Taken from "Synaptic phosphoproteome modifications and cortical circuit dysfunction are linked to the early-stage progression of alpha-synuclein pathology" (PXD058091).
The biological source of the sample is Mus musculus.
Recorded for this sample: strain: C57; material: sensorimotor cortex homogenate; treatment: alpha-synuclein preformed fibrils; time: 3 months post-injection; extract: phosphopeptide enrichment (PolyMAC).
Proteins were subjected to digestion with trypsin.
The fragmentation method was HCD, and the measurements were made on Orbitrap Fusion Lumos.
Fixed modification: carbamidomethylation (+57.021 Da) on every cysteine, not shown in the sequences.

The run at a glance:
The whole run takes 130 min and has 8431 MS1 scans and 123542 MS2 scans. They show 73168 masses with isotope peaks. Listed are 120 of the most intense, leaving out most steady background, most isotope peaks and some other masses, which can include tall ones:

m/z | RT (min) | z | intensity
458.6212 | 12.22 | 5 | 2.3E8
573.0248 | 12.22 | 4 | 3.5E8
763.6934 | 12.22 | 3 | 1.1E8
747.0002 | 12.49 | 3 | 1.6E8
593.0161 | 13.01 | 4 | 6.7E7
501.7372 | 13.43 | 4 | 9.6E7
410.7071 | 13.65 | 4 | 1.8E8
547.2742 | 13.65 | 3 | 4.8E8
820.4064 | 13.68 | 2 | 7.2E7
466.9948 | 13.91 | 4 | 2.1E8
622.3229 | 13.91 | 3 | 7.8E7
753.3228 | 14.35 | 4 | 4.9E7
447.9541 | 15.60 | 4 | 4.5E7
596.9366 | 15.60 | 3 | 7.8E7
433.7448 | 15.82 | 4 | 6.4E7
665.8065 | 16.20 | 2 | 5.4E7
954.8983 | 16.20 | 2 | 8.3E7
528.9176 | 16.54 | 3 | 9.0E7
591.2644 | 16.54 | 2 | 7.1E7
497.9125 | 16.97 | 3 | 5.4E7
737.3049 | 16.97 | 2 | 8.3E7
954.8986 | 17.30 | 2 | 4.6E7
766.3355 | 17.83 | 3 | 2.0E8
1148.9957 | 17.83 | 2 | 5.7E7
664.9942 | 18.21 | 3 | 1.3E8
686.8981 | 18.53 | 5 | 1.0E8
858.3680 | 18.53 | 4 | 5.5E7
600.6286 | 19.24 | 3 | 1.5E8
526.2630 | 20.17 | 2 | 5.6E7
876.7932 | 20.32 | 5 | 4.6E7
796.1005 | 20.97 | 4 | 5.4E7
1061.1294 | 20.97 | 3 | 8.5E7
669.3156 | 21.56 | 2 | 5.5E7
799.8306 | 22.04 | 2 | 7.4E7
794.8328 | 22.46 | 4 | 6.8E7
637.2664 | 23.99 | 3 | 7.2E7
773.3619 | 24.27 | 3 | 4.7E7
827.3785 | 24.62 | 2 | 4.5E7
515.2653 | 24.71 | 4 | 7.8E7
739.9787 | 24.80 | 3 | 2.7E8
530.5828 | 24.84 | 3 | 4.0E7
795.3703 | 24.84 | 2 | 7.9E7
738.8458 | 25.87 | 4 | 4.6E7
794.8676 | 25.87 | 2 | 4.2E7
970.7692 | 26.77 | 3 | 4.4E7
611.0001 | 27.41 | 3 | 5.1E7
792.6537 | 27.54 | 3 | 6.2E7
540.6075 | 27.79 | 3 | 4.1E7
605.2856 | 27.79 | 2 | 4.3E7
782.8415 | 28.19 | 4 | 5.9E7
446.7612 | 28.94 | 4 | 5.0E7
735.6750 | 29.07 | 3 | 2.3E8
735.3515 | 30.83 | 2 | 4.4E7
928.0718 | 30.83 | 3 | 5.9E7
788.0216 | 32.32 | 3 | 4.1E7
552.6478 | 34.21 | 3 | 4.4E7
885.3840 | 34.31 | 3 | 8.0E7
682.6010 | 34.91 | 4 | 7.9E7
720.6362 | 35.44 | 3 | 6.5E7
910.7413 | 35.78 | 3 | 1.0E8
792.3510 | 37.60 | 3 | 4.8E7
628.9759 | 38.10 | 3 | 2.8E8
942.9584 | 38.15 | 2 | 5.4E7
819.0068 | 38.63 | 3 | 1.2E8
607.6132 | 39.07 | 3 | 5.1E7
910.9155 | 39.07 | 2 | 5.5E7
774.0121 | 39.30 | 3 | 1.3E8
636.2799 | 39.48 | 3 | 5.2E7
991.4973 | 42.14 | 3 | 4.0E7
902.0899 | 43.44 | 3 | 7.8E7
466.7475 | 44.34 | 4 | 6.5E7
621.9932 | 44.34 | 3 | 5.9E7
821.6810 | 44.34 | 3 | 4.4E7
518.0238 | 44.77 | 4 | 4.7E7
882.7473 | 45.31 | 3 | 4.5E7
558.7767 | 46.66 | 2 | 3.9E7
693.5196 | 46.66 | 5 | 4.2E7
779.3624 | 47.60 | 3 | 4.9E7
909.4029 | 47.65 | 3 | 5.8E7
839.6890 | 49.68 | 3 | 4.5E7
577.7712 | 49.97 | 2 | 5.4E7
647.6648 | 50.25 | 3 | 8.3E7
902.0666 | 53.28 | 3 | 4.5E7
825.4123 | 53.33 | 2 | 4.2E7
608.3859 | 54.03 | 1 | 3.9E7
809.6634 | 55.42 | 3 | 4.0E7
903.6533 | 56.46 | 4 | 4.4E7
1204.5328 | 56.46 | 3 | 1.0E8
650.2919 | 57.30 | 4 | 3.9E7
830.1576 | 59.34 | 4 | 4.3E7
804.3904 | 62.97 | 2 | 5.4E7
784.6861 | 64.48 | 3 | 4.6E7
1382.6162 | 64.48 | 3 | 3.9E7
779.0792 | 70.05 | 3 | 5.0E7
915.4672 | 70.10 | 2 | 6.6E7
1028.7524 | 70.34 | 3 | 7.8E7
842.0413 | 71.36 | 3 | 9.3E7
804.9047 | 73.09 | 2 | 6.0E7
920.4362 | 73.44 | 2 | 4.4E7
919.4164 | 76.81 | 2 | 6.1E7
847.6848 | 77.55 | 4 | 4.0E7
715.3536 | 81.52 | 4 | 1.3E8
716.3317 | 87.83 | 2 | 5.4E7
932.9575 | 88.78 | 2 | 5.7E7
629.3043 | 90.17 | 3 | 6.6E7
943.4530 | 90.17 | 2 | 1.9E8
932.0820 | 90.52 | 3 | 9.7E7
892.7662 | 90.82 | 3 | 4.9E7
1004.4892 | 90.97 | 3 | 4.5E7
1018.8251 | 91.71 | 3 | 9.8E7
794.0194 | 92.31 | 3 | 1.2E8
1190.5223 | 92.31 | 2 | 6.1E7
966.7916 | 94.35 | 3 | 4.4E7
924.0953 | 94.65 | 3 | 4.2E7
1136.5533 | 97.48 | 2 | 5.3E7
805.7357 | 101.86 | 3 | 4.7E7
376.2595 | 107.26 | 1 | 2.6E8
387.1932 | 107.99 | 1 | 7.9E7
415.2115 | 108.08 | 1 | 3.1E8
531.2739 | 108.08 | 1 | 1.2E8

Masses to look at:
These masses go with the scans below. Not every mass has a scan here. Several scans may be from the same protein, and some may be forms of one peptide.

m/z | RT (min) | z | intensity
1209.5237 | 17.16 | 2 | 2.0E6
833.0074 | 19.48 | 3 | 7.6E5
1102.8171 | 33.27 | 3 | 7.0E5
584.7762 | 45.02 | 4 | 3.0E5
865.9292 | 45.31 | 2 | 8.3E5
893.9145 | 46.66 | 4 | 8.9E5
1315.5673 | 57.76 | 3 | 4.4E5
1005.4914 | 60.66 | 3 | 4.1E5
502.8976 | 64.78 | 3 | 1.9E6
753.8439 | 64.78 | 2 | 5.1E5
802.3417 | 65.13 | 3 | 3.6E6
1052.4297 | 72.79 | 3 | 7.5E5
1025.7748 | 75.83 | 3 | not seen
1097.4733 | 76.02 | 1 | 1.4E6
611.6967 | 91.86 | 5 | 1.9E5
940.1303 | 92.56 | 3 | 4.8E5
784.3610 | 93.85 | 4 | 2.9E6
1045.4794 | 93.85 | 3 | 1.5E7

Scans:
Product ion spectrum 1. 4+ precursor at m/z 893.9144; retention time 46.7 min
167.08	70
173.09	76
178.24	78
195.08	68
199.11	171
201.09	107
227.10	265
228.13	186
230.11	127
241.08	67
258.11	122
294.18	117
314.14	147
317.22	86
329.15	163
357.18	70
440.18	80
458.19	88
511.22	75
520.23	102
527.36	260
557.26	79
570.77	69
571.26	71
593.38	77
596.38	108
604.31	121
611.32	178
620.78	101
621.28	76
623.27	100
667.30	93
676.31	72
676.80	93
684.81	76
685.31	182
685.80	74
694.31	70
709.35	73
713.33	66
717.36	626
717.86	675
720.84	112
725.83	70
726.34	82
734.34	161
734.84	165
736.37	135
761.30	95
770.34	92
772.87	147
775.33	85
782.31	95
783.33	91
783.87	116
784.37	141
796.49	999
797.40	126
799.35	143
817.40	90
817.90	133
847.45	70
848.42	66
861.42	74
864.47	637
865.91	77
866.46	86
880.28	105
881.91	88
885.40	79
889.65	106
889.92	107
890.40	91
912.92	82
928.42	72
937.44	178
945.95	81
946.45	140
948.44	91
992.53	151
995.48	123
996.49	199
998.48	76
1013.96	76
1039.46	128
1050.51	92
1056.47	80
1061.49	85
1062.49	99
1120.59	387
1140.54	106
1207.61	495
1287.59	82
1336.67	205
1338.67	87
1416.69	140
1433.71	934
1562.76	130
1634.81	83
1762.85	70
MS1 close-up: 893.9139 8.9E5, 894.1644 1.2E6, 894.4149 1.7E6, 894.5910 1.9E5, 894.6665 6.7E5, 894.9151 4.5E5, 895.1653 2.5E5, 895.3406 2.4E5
Potential peptides: {"QDS(+79.97)NRSEKETTQVVQEAEPESGAQPRPGYFK": 0.55, "QDSNRS(+79.97)EKETTQVVQEAEPESGAQPRPGYFK": 0.35}
Same sequence; the site is what is uncertain.
Protein: Protein PRRC2C (Prrc2c, Q3TLH4)
Peak annotations under the best match: {"1433.71": "y(13)", "717.86": "y(13)++ 13C", "864.47": "y(7)", "717.36": "y(13)++", "1207.61": "y(11)", "1120.59": "y(10)", "1336.67": "y(12)", "611.32": "y(5)", "937.44": "y(17)-NH3++", "329.15": "QEA internal", "992.53": "y(8)", "772.87": "y(14)-H2O++", "314.14": "PES internal", "946.45": "y(17)++ 13C", "1416.69": "y(13)-NH3", "817.90": "y(15)++ 13C", "1562.76": "y(14)", "1039.46": "b(28)+++", "995.48": "y(18)++", "604.31": "y(11)++", "294.18": "y(2)", "889.65": "precursor-NH3++++", "880.28": "b(7)-NH3", "783.33": "b(13)-H2O++", "817.40": "y(15)++", "458.19": "QEAE internal", "1338.67": "y(24)++", "945.95": "y(17)++", "1056.47": "b(9)-H3PO4", "357.18": "VQE internal", "847.45": "y(7)-NH3"}

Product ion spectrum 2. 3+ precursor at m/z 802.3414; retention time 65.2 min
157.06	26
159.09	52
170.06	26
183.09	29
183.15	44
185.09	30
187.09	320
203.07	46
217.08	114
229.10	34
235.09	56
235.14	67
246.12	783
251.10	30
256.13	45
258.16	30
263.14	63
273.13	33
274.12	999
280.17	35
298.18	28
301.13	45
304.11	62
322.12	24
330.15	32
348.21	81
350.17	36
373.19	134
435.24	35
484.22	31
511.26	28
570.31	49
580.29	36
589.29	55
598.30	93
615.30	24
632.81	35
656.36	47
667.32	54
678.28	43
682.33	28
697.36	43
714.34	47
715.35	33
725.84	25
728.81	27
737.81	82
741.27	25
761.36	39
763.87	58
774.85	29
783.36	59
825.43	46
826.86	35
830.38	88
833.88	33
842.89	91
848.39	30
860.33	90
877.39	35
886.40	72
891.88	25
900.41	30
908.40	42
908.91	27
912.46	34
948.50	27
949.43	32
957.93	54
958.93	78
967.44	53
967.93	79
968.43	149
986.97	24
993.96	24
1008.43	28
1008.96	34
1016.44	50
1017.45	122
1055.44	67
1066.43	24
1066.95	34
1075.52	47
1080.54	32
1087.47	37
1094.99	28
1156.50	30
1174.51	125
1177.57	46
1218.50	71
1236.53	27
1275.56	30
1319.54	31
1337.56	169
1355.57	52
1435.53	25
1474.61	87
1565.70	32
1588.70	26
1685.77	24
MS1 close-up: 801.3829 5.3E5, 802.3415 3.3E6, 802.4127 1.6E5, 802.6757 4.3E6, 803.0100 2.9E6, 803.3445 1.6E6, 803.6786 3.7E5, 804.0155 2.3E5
Potential peptides: {"SWVYSPLHYS(+79.97)ARPASDGESDT": 0.75, "SWVYSPLHYSARPAS(+79.97)DGESDT": 0.25}
Same sequence; the site is what is uncertain.
Protein: Phosphatidylinositol 4-phosphate 5-kinase type-1 gamma (Pip5k1c, O70161)
Peak annotations under the best match: {"274.12": "b(2)", "246.12": "a(2)", "1337.56": "y(13)-H3PO4", "968.43": "y(18)-H3PO4++ 13C", "373.19": "b(3)", "1174.51": "y(12)-H3PO4", "1017.45": "y(19)-H3PO4++", "217.08": "y(2)-H2O", "842.89": "y(16)-H3PO4++", "860.33": "y(9)-H2O", "1474.61": "y(14)-H3PO4", "737.81": "y(14)-H3PO4++", "967.93": "y(18)-H3PO4++", "886.40": "y(17)-H3PO4++", "235.14": "VY-CO internal", "263.14": "VY internal", "304.11": "y(3)-H2O", "763.87": "b(13)-H3PO4++", "235.09": "y(2)", "159.09": "Imm-W", "1016.44": "y(10)-H2O", "203.07": "SD internal", "301.13": "HY internal", "256.13": "PAS internal", "678.28": "y(18)+++", "1087.47": "y(11)-H2O", "350.17": "VYS internal", "280.17": "SPL-H2O internal", "435.24": "SPLH internal", "715.35": "b(12)-H3PO4++", "273.13": "HY-CO internal", "949.43": "b(16)++", "900.41": "b(16)-H3PO4++", "848.39": "b(14)++", "251.10": "YS internal", "185.09": "SP internal", "298.18": "SPL internal", "891.88": "y(16)++", "1435.53": "y(13)", "1066.43": "y(19)++", "322.12": "y(3)"}

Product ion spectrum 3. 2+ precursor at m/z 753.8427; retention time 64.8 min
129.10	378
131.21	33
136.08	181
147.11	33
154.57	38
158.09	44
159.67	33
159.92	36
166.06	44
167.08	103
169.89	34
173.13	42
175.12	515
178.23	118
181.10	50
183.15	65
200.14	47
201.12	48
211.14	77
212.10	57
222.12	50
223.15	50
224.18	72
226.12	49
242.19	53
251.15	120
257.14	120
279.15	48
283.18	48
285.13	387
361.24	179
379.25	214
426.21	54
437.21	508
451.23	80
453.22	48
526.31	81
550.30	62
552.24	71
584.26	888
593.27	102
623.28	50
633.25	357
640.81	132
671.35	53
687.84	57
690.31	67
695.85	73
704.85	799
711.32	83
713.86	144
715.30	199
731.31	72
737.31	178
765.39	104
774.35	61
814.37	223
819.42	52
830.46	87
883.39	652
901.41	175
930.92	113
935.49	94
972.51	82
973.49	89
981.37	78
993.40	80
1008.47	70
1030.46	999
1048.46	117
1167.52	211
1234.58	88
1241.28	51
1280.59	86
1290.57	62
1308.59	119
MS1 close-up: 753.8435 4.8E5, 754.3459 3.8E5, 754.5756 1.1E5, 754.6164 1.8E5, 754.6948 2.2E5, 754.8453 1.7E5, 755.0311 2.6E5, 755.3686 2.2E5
Potential peptides: {"KLHFS(+79.97)VYDFDR": 0.99}
Protein: Synaptotagmin-3 (Syt3, O35681) (or a close relative)
Peak annotations: {"1030.46": "y(8)-H3PO4", "584.26": "y(9)-H3PO4++", "704.85": "precursor-H3PO4++", "883.39": "y(7)-H3PO4", "175.12": "y(1)", "437.21": "y(3)", "285.13": "HF internal", "633.25": "y(9)++", "814.37": "y(6)", "379.25": "b(3)", "1167.52": "y(9)-H3PO4", "715.30": "y(5)", "136.08": "Imm-Y", "361.24": "b(3)-H2O", "640.81": "y(10)-H3PO4++", "257.14": "HF-CO internal", "251.15": "LH internal", "526.31": "b(4)", "981.37": "y(7)", "224.18": "b(2)-H2O", "552.24": "y(4)", "242.19": "b(2)", "223.15": "LH-CO internal", "158.09": "y(1)-NH3"}

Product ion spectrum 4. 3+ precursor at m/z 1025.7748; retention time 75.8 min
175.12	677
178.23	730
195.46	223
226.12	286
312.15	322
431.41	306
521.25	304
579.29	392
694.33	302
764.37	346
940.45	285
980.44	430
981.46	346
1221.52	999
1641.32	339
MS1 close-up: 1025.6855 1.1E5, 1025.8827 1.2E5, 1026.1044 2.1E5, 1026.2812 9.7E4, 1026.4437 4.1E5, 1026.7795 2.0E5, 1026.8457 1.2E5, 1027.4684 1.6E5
Potential peptides: {"ESLAQGPDAATADELSSLGS(+79.97)DSEANGFAER": 0.55}
Protein: TBC1 domain family member 10A (Tbc1d10a, P58802), if the peptide is right
Peak annotations: {"1221.52": "y(12)-H3PO4", "175.12": "y(1)", "980.44": "y(9)", "579.29": "y(5)", "764.37": "y(7)", "312.15": "b(3)-H2O", "940.45": "b(10)"}

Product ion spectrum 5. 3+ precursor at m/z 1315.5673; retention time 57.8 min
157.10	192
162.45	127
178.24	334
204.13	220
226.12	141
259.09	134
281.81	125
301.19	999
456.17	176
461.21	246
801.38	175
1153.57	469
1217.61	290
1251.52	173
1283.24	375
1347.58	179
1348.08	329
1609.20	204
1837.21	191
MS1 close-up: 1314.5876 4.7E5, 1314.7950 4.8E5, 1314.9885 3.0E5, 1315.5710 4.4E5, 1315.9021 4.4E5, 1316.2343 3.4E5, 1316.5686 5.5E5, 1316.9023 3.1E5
Potential peptides: {"GVEEGSAPAGCGFRPASSENEEMKTDPGS(+79.97)IENLCPGK": 0.60}
Protein: Inositol hexakisphosphate and diphosphoinositol-pentakisphosphate kinase 1 (Ppip5k1, A2ARP1), if the peptide is right
Peak annotations: {"301.19": "y(3)", "1153.57": "y(11)-H3PO4", "1348.08": "b(26)++ 13C", "461.21": "y(4)", "204.13": "y(2)", "1609.20": "y(30)-H3PO4++", "157.10": "b(2)", "1347.58": "b(26)++", "1251.52": "y(11)", "226.12": "PAG internal", "259.09": "EE internal"}

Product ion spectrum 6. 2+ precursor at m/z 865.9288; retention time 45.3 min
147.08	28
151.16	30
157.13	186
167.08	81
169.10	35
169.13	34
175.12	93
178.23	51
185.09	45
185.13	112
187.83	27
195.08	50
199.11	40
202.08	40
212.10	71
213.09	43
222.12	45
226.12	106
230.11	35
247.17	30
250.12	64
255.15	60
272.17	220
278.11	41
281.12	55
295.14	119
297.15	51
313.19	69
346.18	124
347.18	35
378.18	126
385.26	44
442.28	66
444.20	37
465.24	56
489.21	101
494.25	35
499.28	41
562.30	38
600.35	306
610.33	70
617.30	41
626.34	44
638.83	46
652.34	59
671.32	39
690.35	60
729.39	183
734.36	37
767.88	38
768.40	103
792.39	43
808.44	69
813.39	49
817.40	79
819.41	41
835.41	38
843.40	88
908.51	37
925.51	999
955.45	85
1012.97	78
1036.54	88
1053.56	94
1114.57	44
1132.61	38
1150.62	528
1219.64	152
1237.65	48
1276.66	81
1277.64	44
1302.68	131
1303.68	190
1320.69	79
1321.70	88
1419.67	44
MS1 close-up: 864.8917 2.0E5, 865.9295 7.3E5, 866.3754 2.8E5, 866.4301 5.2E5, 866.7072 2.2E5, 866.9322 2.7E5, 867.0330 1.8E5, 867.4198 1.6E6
Potential peptides: {"ALQTS(+79.97)PQPVEGTGLPR": 0.85, "ALQT(+79.97)SPQPVEGTGLPR": 0.15}
Same sequence; the site is what is uncertain.
Protein: Inositol hexakisphosphate and diphosphoinositol-pentakisphosphate kinase 1 (Ppip5k1, A2ARP1)
Peak annotations under the best match: {"925.51": "y(9)", "1150.62": "y(11)", "600.35": "y(6)", "272.17": "y(2)", "157.13": "a(2)", "729.39": "y(7)", "1219.64": "y(12)-H3PO4", "185.13": "b(2)", "226.12": "PQ internal", "1053.56": "y(10)", "175.12": "y(1)", "1036.54": "y(10)-NH3", "1321.70": "y(13)-H3PO4 13C", "1320.69": "y(13)-H3PO4", "212.10": "QT-H2O internal", "313.19": "b(3)", "442.28": "y(4)", "255.15": "y(2)-NH3", "385.26": "y(3)", "1132.61": "y(11)-H2O", "230.11": "QT internal"}

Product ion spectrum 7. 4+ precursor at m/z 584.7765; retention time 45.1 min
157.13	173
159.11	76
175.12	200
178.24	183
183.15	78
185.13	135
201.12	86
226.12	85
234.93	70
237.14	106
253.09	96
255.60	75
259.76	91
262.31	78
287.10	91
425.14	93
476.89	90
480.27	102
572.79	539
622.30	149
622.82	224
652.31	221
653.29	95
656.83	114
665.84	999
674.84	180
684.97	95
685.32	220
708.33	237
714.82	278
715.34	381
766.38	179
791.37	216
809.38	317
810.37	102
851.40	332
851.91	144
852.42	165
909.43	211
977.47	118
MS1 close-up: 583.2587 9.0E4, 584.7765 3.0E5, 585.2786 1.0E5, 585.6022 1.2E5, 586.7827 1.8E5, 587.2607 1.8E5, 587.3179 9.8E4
Potential peptides: {"ALVHDGDTVSVHRPS(+79.97)FYAER": 0.99}
Protein: Phosphatidylinositol 4-phosphate 5-kinase type-1 gamma (Pip5k1c, O70161)
Peak annotations: {"665.84": "y(11)-H3PO4++", "572.79": "y(9)-H3PO4++", "851.40": "y(7)-H3PO4", "809.38": "b(8)", "714.82": "y(11)++", "708.33": "b(7)", "685.32": "y(5)", "791.37": "b(8)-H2O", "909.43": "y(16)-H3PO4++", "175.12": "y(1)", "157.13": "a(2)", "851.91": "y(15)-H3PO4++", "185.13": "b(2)", "977.47": "b(10)-H2O", "237.14": "VH internal", "480.27": "SVHR internal", "253.09": "HD internal", "684.97": "y(17)+++", "425.14": "HDGD internal", "476.89": "y(11)+++", "201.12": "TV internal"}

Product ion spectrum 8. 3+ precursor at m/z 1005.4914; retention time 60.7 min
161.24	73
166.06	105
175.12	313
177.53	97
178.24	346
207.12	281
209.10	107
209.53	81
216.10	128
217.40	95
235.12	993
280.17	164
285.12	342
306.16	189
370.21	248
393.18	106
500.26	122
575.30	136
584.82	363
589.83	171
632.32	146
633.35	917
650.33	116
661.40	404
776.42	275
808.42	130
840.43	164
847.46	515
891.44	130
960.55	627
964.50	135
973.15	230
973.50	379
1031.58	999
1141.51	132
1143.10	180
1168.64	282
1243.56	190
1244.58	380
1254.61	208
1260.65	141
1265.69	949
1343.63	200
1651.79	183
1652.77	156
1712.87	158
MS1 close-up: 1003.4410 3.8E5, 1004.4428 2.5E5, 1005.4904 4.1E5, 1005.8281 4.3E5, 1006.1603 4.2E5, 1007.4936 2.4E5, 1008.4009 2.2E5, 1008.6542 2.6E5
Potential peptides: {"SQS(+79.97)LPHSATVTLSGTSDPHALADSALSKR": 0.65, "S(+79.97)QSLPHSATVTLSGTSDPHALADSALSKR": 0.05, "SQSLPHS(+79.97)ATVTLSGTSDPHALADSALSKR": 0.05}
Same sequence; the site is what is uncertain.
Protein: TBC1 domain family member 22A (Tbc1d22a, Q8R5A6), if the peptide is right
Peak annotations under the best match: {"1031.58": "y(10)", "235.12": "PH internal", "1265.69": "y(12)", "633.35": "y(12)++", "960.55": "y(9)", "847.46": "y(8)", "661.40": "y(6)", "584.82": "y(11)++", "285.12": "b(3)-H3PO4", "175.12": "y(1)", "1168.64": "y(11)", "207.12": "PH-CO internal", "776.42": "y(7)", "306.16": "PHA internal", "1651.79": "b(17)-H3PO4", "632.32": "b(6)-H3PO4", "216.10": "b(2)", "209.10": "HA internal"}

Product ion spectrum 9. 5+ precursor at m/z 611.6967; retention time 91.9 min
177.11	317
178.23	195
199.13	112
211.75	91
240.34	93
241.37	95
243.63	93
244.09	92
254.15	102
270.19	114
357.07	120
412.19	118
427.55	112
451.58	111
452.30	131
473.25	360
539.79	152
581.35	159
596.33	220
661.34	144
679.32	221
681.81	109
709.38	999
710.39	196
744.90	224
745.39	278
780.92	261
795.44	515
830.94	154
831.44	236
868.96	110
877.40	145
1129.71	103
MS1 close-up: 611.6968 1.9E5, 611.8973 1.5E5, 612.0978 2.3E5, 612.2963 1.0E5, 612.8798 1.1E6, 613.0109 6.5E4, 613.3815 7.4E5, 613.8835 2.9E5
Potential peptides: {"RLS(+79.97)LESEGANEGATAAPELSALEEAFRR": 0.90}
Protein: Tubulin polymerization-promoting protein (Tppp, Q7TQD2)
Peak annotations: {"709.38": "y(12)++", "473.25": "y(12)+++", "831.44": "y(15)++ 13C", "744.90": "y(13)++", "679.32": "b(5)", "596.33": "y(10)++", "581.35": "b(5)-H3PO4", "830.94": "y(15)++", "539.79": "y(9)++", "661.34": "y(5)-NH3", "452.30": "b(4)-H3PO4", "270.19": "b(2)"}

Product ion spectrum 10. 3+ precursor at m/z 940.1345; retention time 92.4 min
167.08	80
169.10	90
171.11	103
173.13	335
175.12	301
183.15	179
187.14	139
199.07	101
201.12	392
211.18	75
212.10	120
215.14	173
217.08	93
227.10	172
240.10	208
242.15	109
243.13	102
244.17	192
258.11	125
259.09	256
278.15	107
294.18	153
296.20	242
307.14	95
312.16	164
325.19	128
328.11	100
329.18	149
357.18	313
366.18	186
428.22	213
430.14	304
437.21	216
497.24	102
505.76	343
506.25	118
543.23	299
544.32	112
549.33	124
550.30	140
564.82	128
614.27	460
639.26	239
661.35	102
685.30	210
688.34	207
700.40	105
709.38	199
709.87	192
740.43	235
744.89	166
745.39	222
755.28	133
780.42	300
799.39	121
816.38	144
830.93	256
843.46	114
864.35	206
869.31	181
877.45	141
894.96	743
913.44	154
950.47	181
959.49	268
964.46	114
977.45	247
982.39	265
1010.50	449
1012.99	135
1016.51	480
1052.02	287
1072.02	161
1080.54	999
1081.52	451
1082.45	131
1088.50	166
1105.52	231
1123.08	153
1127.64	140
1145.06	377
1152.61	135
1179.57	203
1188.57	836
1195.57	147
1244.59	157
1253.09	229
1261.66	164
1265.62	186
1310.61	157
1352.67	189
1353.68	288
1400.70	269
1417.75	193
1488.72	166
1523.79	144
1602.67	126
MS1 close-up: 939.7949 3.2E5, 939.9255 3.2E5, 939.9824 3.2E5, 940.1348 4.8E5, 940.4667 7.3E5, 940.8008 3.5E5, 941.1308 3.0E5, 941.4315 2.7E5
Relative to scan 9, the neutral mass is about 236.07 Da lighter. The peaks in common include that scan's y(12)++, y(13)++ and y(15)++.
Potential peptides: {"LSLESEGANEGATAAPELSALEEAFRR": 0.99}
Protein: Tubulin polymerization-promoting protein (Tppp, Q7TQD2)
Peak annotations: {"1080.54": "y(21)++", "1188.57": "y(23)++", "894.96": "y(17)++", "1016.51": "y(19)++", "201.12": "b(2)", "1145.06": "y(22)++", "173.13": "a(2)", "175.12": "y(1)", "780.42": "y(14)++", "1052.02": "y(20)++", "1400.70": "y(12)-NH3", "959.49": "y(18)++", "830.93": "y(15)++", "296.20": "b(3)-H2O", "1253.09": "y(24)++", "745.39": "y(13)++ 13C", "240.10": "EGA-H2O internal", "1179.57": "y(23)-H2O++", "709.38": "y(12)++", "1417.75": "y(12)", "950.47": "y(18)-H2O++", "744.89": "y(13)++", "1072.02": "y(21)-NH3++", "1244.59": "y(24)-NH3++", "258.11": "EGA internal", "549.33": "y(4)"}

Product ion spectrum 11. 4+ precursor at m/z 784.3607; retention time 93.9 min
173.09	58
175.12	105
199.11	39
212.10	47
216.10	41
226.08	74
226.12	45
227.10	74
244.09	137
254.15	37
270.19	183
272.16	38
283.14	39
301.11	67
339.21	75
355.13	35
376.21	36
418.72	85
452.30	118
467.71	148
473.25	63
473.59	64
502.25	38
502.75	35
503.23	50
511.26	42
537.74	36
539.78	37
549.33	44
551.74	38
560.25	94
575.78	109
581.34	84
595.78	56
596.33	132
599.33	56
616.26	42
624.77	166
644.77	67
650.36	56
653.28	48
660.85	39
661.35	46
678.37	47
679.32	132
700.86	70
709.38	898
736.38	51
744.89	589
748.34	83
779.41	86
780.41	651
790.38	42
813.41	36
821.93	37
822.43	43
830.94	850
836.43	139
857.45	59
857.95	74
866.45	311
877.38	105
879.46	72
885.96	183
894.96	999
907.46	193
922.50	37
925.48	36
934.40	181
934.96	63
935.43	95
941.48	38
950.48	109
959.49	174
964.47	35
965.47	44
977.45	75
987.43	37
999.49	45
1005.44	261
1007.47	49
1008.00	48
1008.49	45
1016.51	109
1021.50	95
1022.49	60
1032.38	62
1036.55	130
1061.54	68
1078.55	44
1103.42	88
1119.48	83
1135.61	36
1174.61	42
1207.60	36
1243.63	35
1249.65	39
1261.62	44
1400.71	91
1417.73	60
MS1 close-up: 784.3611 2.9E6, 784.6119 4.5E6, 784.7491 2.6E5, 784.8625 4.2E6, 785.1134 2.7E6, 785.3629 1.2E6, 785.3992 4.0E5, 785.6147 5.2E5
Relative to scan 9, the neutral mass is about 79.97 Da heavier. Shared peaks include that scan's b(2), b(5), y(9)++, y(10)++, y(12)++, y(12)+++, y(13)++ and y(15)++.
Potential peptides: {"RLS(+79.97)LES(+79.97)EGANEGATAAPELSALEEAFRR": 0.99}
Protein: Tubulin polymerization-promoting protein (Tppp, Q7TQD2)
Peak annotations: {"894.96": "y(17)++", "709.38": "y(12)++", "830.94": "y(15)++", "780.41": "y(14)++", "744.89": "y(13)++", "866.45": "y(16)++", "1005.44": "b(9)-H3PO4", "885.96": "y(17)-H2O++", "270.19": "b(2)", "934.40": "b(8)-H3PO4", "959.49": "y(18)++", "624.77": "b(11)-H3PO4++", "467.71": "b(8)-H3PO4++", "244.09": "NE internal", "596.33": "y(10)++", "679.32": "b(5)", "452.30": "b(4)-H3PO4", "1016.51": "y(19)++", "950.48": "y(18)-H2O++", "175.12": "y(1)", "877.38": "b(7)-H3PO4", "560.25": "b(10)-H3PO4++", "1400.71": "y(12)-NH3", "1103.42": "b(9)", "581.34": "b(5)-H3PO4", "748.34": "b(6)-H3PO4", "1119.48": "b(10)-H3PO4", "339.21": "b(3)-H3PO4", "227.10": "PE internal", "857.95": "y(16)-NH3++", "226.08": "NE-H2O internal", "700.86": "y(12)-NH3++", "1061.54": "y(9)-NH3", "301.11": "NEG internal", "473.59": "y(12)+++ 13C", "473.25": "y(12)+++", "1032.38": "b(8)", "857.45": "y(16)-H2O++", "173.09": "AT internal", "736.38": "y(13)-NH3++", "653.28": "b(12)-H3PO4++", "1008.00": "y(19)-NH3++", "678.37": "y(5)", "661.35": "y(11)++ 13C", "549.33": "y(4)", "822.43": "y(15)-H2O++ 13C", "790.38": "y(6)-NH3", "1174.61": "y(10)-NH3", "216.10": "NE-CO internal", "199.11": "PE-CO internal", "660.85": "y(11)++", "272.16": "LSA internal", "539.78": "y(9)++", "254.15": "LSA-H2O internal", "821.93": "y(15)-H2O++"}

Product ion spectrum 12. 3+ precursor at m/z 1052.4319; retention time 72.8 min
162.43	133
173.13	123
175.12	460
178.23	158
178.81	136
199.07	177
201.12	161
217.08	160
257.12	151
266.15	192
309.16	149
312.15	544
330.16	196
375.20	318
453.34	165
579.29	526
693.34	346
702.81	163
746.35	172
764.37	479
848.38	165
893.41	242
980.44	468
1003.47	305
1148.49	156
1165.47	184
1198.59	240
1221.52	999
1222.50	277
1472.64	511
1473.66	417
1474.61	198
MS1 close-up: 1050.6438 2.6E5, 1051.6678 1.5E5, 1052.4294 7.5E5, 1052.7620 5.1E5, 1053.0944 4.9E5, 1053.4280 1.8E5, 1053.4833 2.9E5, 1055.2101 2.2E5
Potential peptides: {"ESLAQGPDAATADELSS(+79.97)LGS(+79.97)DSEANGFAER": 0.40, "ESLAQGPDAATADELS(+79.97)SLGS(+79.97)DSEANGFAER": 0.30, "ESLAQGPDAAT(+79.97)ADELSSLGS(+79.97)DSEANGFAER": 0.15}
Same sequence; the site is what is uncertain.
Protein: TBC1 domain family member 10A (Tbc1d10a, P58802)
Peak annotations under the best match: {"1221.52": "y(12)-H3PO4", "312.15": "b(3)-H2O", "579.29": "y(5)", "764.37": "y(7)", "980.44": "y(9)", "175.12": "y(1)", "693.34": "y(6)", "375.20": "y(3)", "893.41": "y(8)", "330.16": "b(3)", "199.07": "b(2)-H2O", "746.35": "y(7)-H2O", "201.12": "SL internal", "217.08": "b(2)", "257.12": "AQG internal", "173.13": "SL-CO internal"}

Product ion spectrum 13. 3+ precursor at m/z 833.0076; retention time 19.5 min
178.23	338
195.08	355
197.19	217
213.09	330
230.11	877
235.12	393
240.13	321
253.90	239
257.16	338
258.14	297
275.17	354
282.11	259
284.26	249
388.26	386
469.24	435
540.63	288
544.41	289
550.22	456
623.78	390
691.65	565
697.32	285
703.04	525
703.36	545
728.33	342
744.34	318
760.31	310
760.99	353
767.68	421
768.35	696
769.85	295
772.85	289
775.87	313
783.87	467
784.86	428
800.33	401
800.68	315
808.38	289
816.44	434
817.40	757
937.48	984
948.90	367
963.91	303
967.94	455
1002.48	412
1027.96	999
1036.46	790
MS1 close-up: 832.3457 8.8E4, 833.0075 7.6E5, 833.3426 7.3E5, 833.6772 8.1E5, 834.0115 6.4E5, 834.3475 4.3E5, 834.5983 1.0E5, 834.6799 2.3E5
Potential peptides: {"TQS(+79.97)S(+79.97)GQDGRPQEEPHAEDLQK": 0.90}
Protein: Phosphatidylinositol 4-phosphate 5-kinase type-1 gamma (Pip5k1c, O70161)
Peak annotations: {"937.48": "y(8)", "230.11": "b(2)", "817.40": "y(14)++", "703.36": "y(6)", "550.22": "PHAED internal", "469.24": "y(8)++", "388.26": "y(3)", "275.17": "y(2)", "257.16": "y(2)-H2O", "213.09": "b(2)-NH3", "258.14": "y(2)-NH3"}

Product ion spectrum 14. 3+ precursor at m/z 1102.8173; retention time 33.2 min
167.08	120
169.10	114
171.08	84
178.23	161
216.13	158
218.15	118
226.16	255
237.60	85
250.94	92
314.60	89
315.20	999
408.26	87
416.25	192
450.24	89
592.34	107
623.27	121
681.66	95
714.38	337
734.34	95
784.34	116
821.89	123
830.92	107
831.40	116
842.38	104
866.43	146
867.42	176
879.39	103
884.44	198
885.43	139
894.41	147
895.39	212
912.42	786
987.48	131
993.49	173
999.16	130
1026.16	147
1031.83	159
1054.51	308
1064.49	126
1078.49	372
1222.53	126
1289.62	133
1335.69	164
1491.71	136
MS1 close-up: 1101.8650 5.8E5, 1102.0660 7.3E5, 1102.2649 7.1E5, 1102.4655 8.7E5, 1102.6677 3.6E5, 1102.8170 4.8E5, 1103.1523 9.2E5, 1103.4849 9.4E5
Potential peptides: {"KPGNNEGSGAPS(+79.97)PLSKS(+79.97)SPATTVTS(+79.97)PNSTPAK": 0.40, "KPGNNEGSGAPS(+79.97)PLS(+79.97)KSSPATTVTS(+79.97)PNSTPAK": 0.35}
Same sequence; the site is what is uncertain.
Protein: Clathrin coat assembly protein AP180 (Snap91, Q61548), if the peptide is right
Peak annotations under the best match: {"315.20": "y(3)", "912.42": "b(10)", "1078.49": "b(12)-H3PO4", "714.38": "y(7)", "226.16": "b(2)", "895.39": "b(10)-NH3", "884.44": "y(9)-H3PO4", "416.25": "y(4)", "216.13": "SK internal", "894.41": "b(10)-H2O", "623.27": "b(6)-NH3", "218.15": "y(2)", "169.10": "AP internal", "879.39": "b(18)-H3PO4++"}

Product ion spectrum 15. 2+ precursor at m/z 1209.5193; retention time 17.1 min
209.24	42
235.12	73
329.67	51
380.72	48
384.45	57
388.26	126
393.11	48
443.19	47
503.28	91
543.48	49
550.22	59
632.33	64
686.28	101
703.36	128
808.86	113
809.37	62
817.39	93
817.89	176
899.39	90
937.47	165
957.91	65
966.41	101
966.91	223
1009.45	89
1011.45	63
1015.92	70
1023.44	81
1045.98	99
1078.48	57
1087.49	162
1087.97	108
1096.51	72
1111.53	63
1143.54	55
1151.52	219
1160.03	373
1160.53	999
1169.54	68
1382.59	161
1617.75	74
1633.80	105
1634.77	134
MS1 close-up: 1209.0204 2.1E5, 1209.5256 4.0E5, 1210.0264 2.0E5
Potential peptides: {"T(+79.97)QSSGQDGRPQ(+0.98)EEPHAEDLQK": 0.40, "T(+79.97)QSSGQDGRPQEEPHAEDLQK isolated at M+1": 0.35, "TQSS(+79.97)GQDGRPQEEPHAEDLQK isolated at M+1": 0.05, "TQS(+79.97)SGQDGRPQEEPHAEDLQK isolated at M+1": 0.05}
Protein: Phosphatidylinositol 4-phosphate 5-kinase type-1 gamma (Pip5k1c, O70161)
Peak annotations under the best match: {"1160.53": "precursor-H3PO4++", "966.91": "b(18)-H3PO4++", "817.89": "y(14)++", "937.47": "y(8)", "1634.77": "y(14)", "703.36": "y(6)", "388.26": "y(3)", "686.28": "b(7)-H3PO4", "503.28": "y(4)", "899.39": "b(9)-H3PO4", "1023.44": "b(19)-H3PO4++", "1617.75": "y(14)-NH3", "235.12": "PH internal", "632.33": "y(5)", "809.37": "y(14)-NH3++", "443.19": "b(5)-H3PO4"}

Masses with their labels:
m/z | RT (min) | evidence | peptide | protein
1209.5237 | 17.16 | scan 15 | T(+79.97)QSSGQDGRPQ(+0.98)EEPHAEDLQK (modification uncertain) | Pip5k1c
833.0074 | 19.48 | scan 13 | TQS(+79.97)S(+79.97)GQDGRPQEEPHAEDLQK | Pip5k1c
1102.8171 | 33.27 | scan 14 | KPGNNEGSGAPS(+79.97)PLSKS(+79.97)SPATTVTS(+79.97)PNSTPAK (only a guess) | Snap91, if the peptide is right
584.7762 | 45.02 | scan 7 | ALVHDGDTVSVHRPS(+79.97)FYAER | Pip5k1c
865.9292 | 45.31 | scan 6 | ALQTS(+79.97)PQPVEGTGLPR (site uncertain) | Ppip5k1
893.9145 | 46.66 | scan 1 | QDS(+79.97)NRSEKETTQVVQEAEPESGAQPRPGYFK (site uncertain) | Prrc2c
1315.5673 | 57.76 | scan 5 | GVEEGSAPAGCGFRPASSENEEMKTDPGS(+79.97)IENLCPGK (uncertain) | Ppip5k1, if the peptide is right
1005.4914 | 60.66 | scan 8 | SQS(+79.97)LPHSATVTLSGTSDPHALADSALSKR (uncertain) | Tbc1d22a, if the peptide is right
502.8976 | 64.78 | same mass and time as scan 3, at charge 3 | KLHFS(+79.97)VYDFDR | Syt3 (or a close relative)
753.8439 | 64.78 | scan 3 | KLHFS(+79.97)VYDFDR | Syt3 (or a close relative)
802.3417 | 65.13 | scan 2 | SWVYSPLHYS(+79.97)ARPASDGESDT (site uncertain) | Pip5k1c
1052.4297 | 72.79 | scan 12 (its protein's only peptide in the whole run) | ESLAQGPDAATADELSS(+79.97)LGS(+79.97)DSEANGFAER (site uncertain) | Tbc1d10a (rests on one peptide)
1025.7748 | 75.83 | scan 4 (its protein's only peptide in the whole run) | ESLAQGPDAATADELSSLGS(+79.97)DSEANGFAER (uncertain) | Tbc1d10a, if the peptide is right (rests on one peptide)
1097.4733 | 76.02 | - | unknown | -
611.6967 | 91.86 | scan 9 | RLS(+79.97)LESEGANEGATAAPELSALEEAFRR | Tppp
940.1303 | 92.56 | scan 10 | LSLESEGANEGATAAPELSALEEAFRR | Tppp
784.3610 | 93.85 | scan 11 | RLS(+79.97)LES(+79.97)EGANEGATAAPELSALEEAFRR | Tppp
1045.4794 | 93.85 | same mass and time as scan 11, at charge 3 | RLS(+79.97)LES(+79.97)EGANEGATAAPELSALEEAFRR | Tppp

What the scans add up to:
- Scans 2, 7, 13 and 15: 3 peptides of Phosphatidylinositol 4-phosphate 5-kinase type-1 gamma (Pip5k1c, O70161). These scans cover residues 415-434, 552-572 and 641-661 of its 661 residues.
- Scans 9, 10 and 11: 2 peptides of Tubulin polymerization-promoting protein (Tppp, Q7TQD2). These scans cover residues 29-56 of its 218 residues.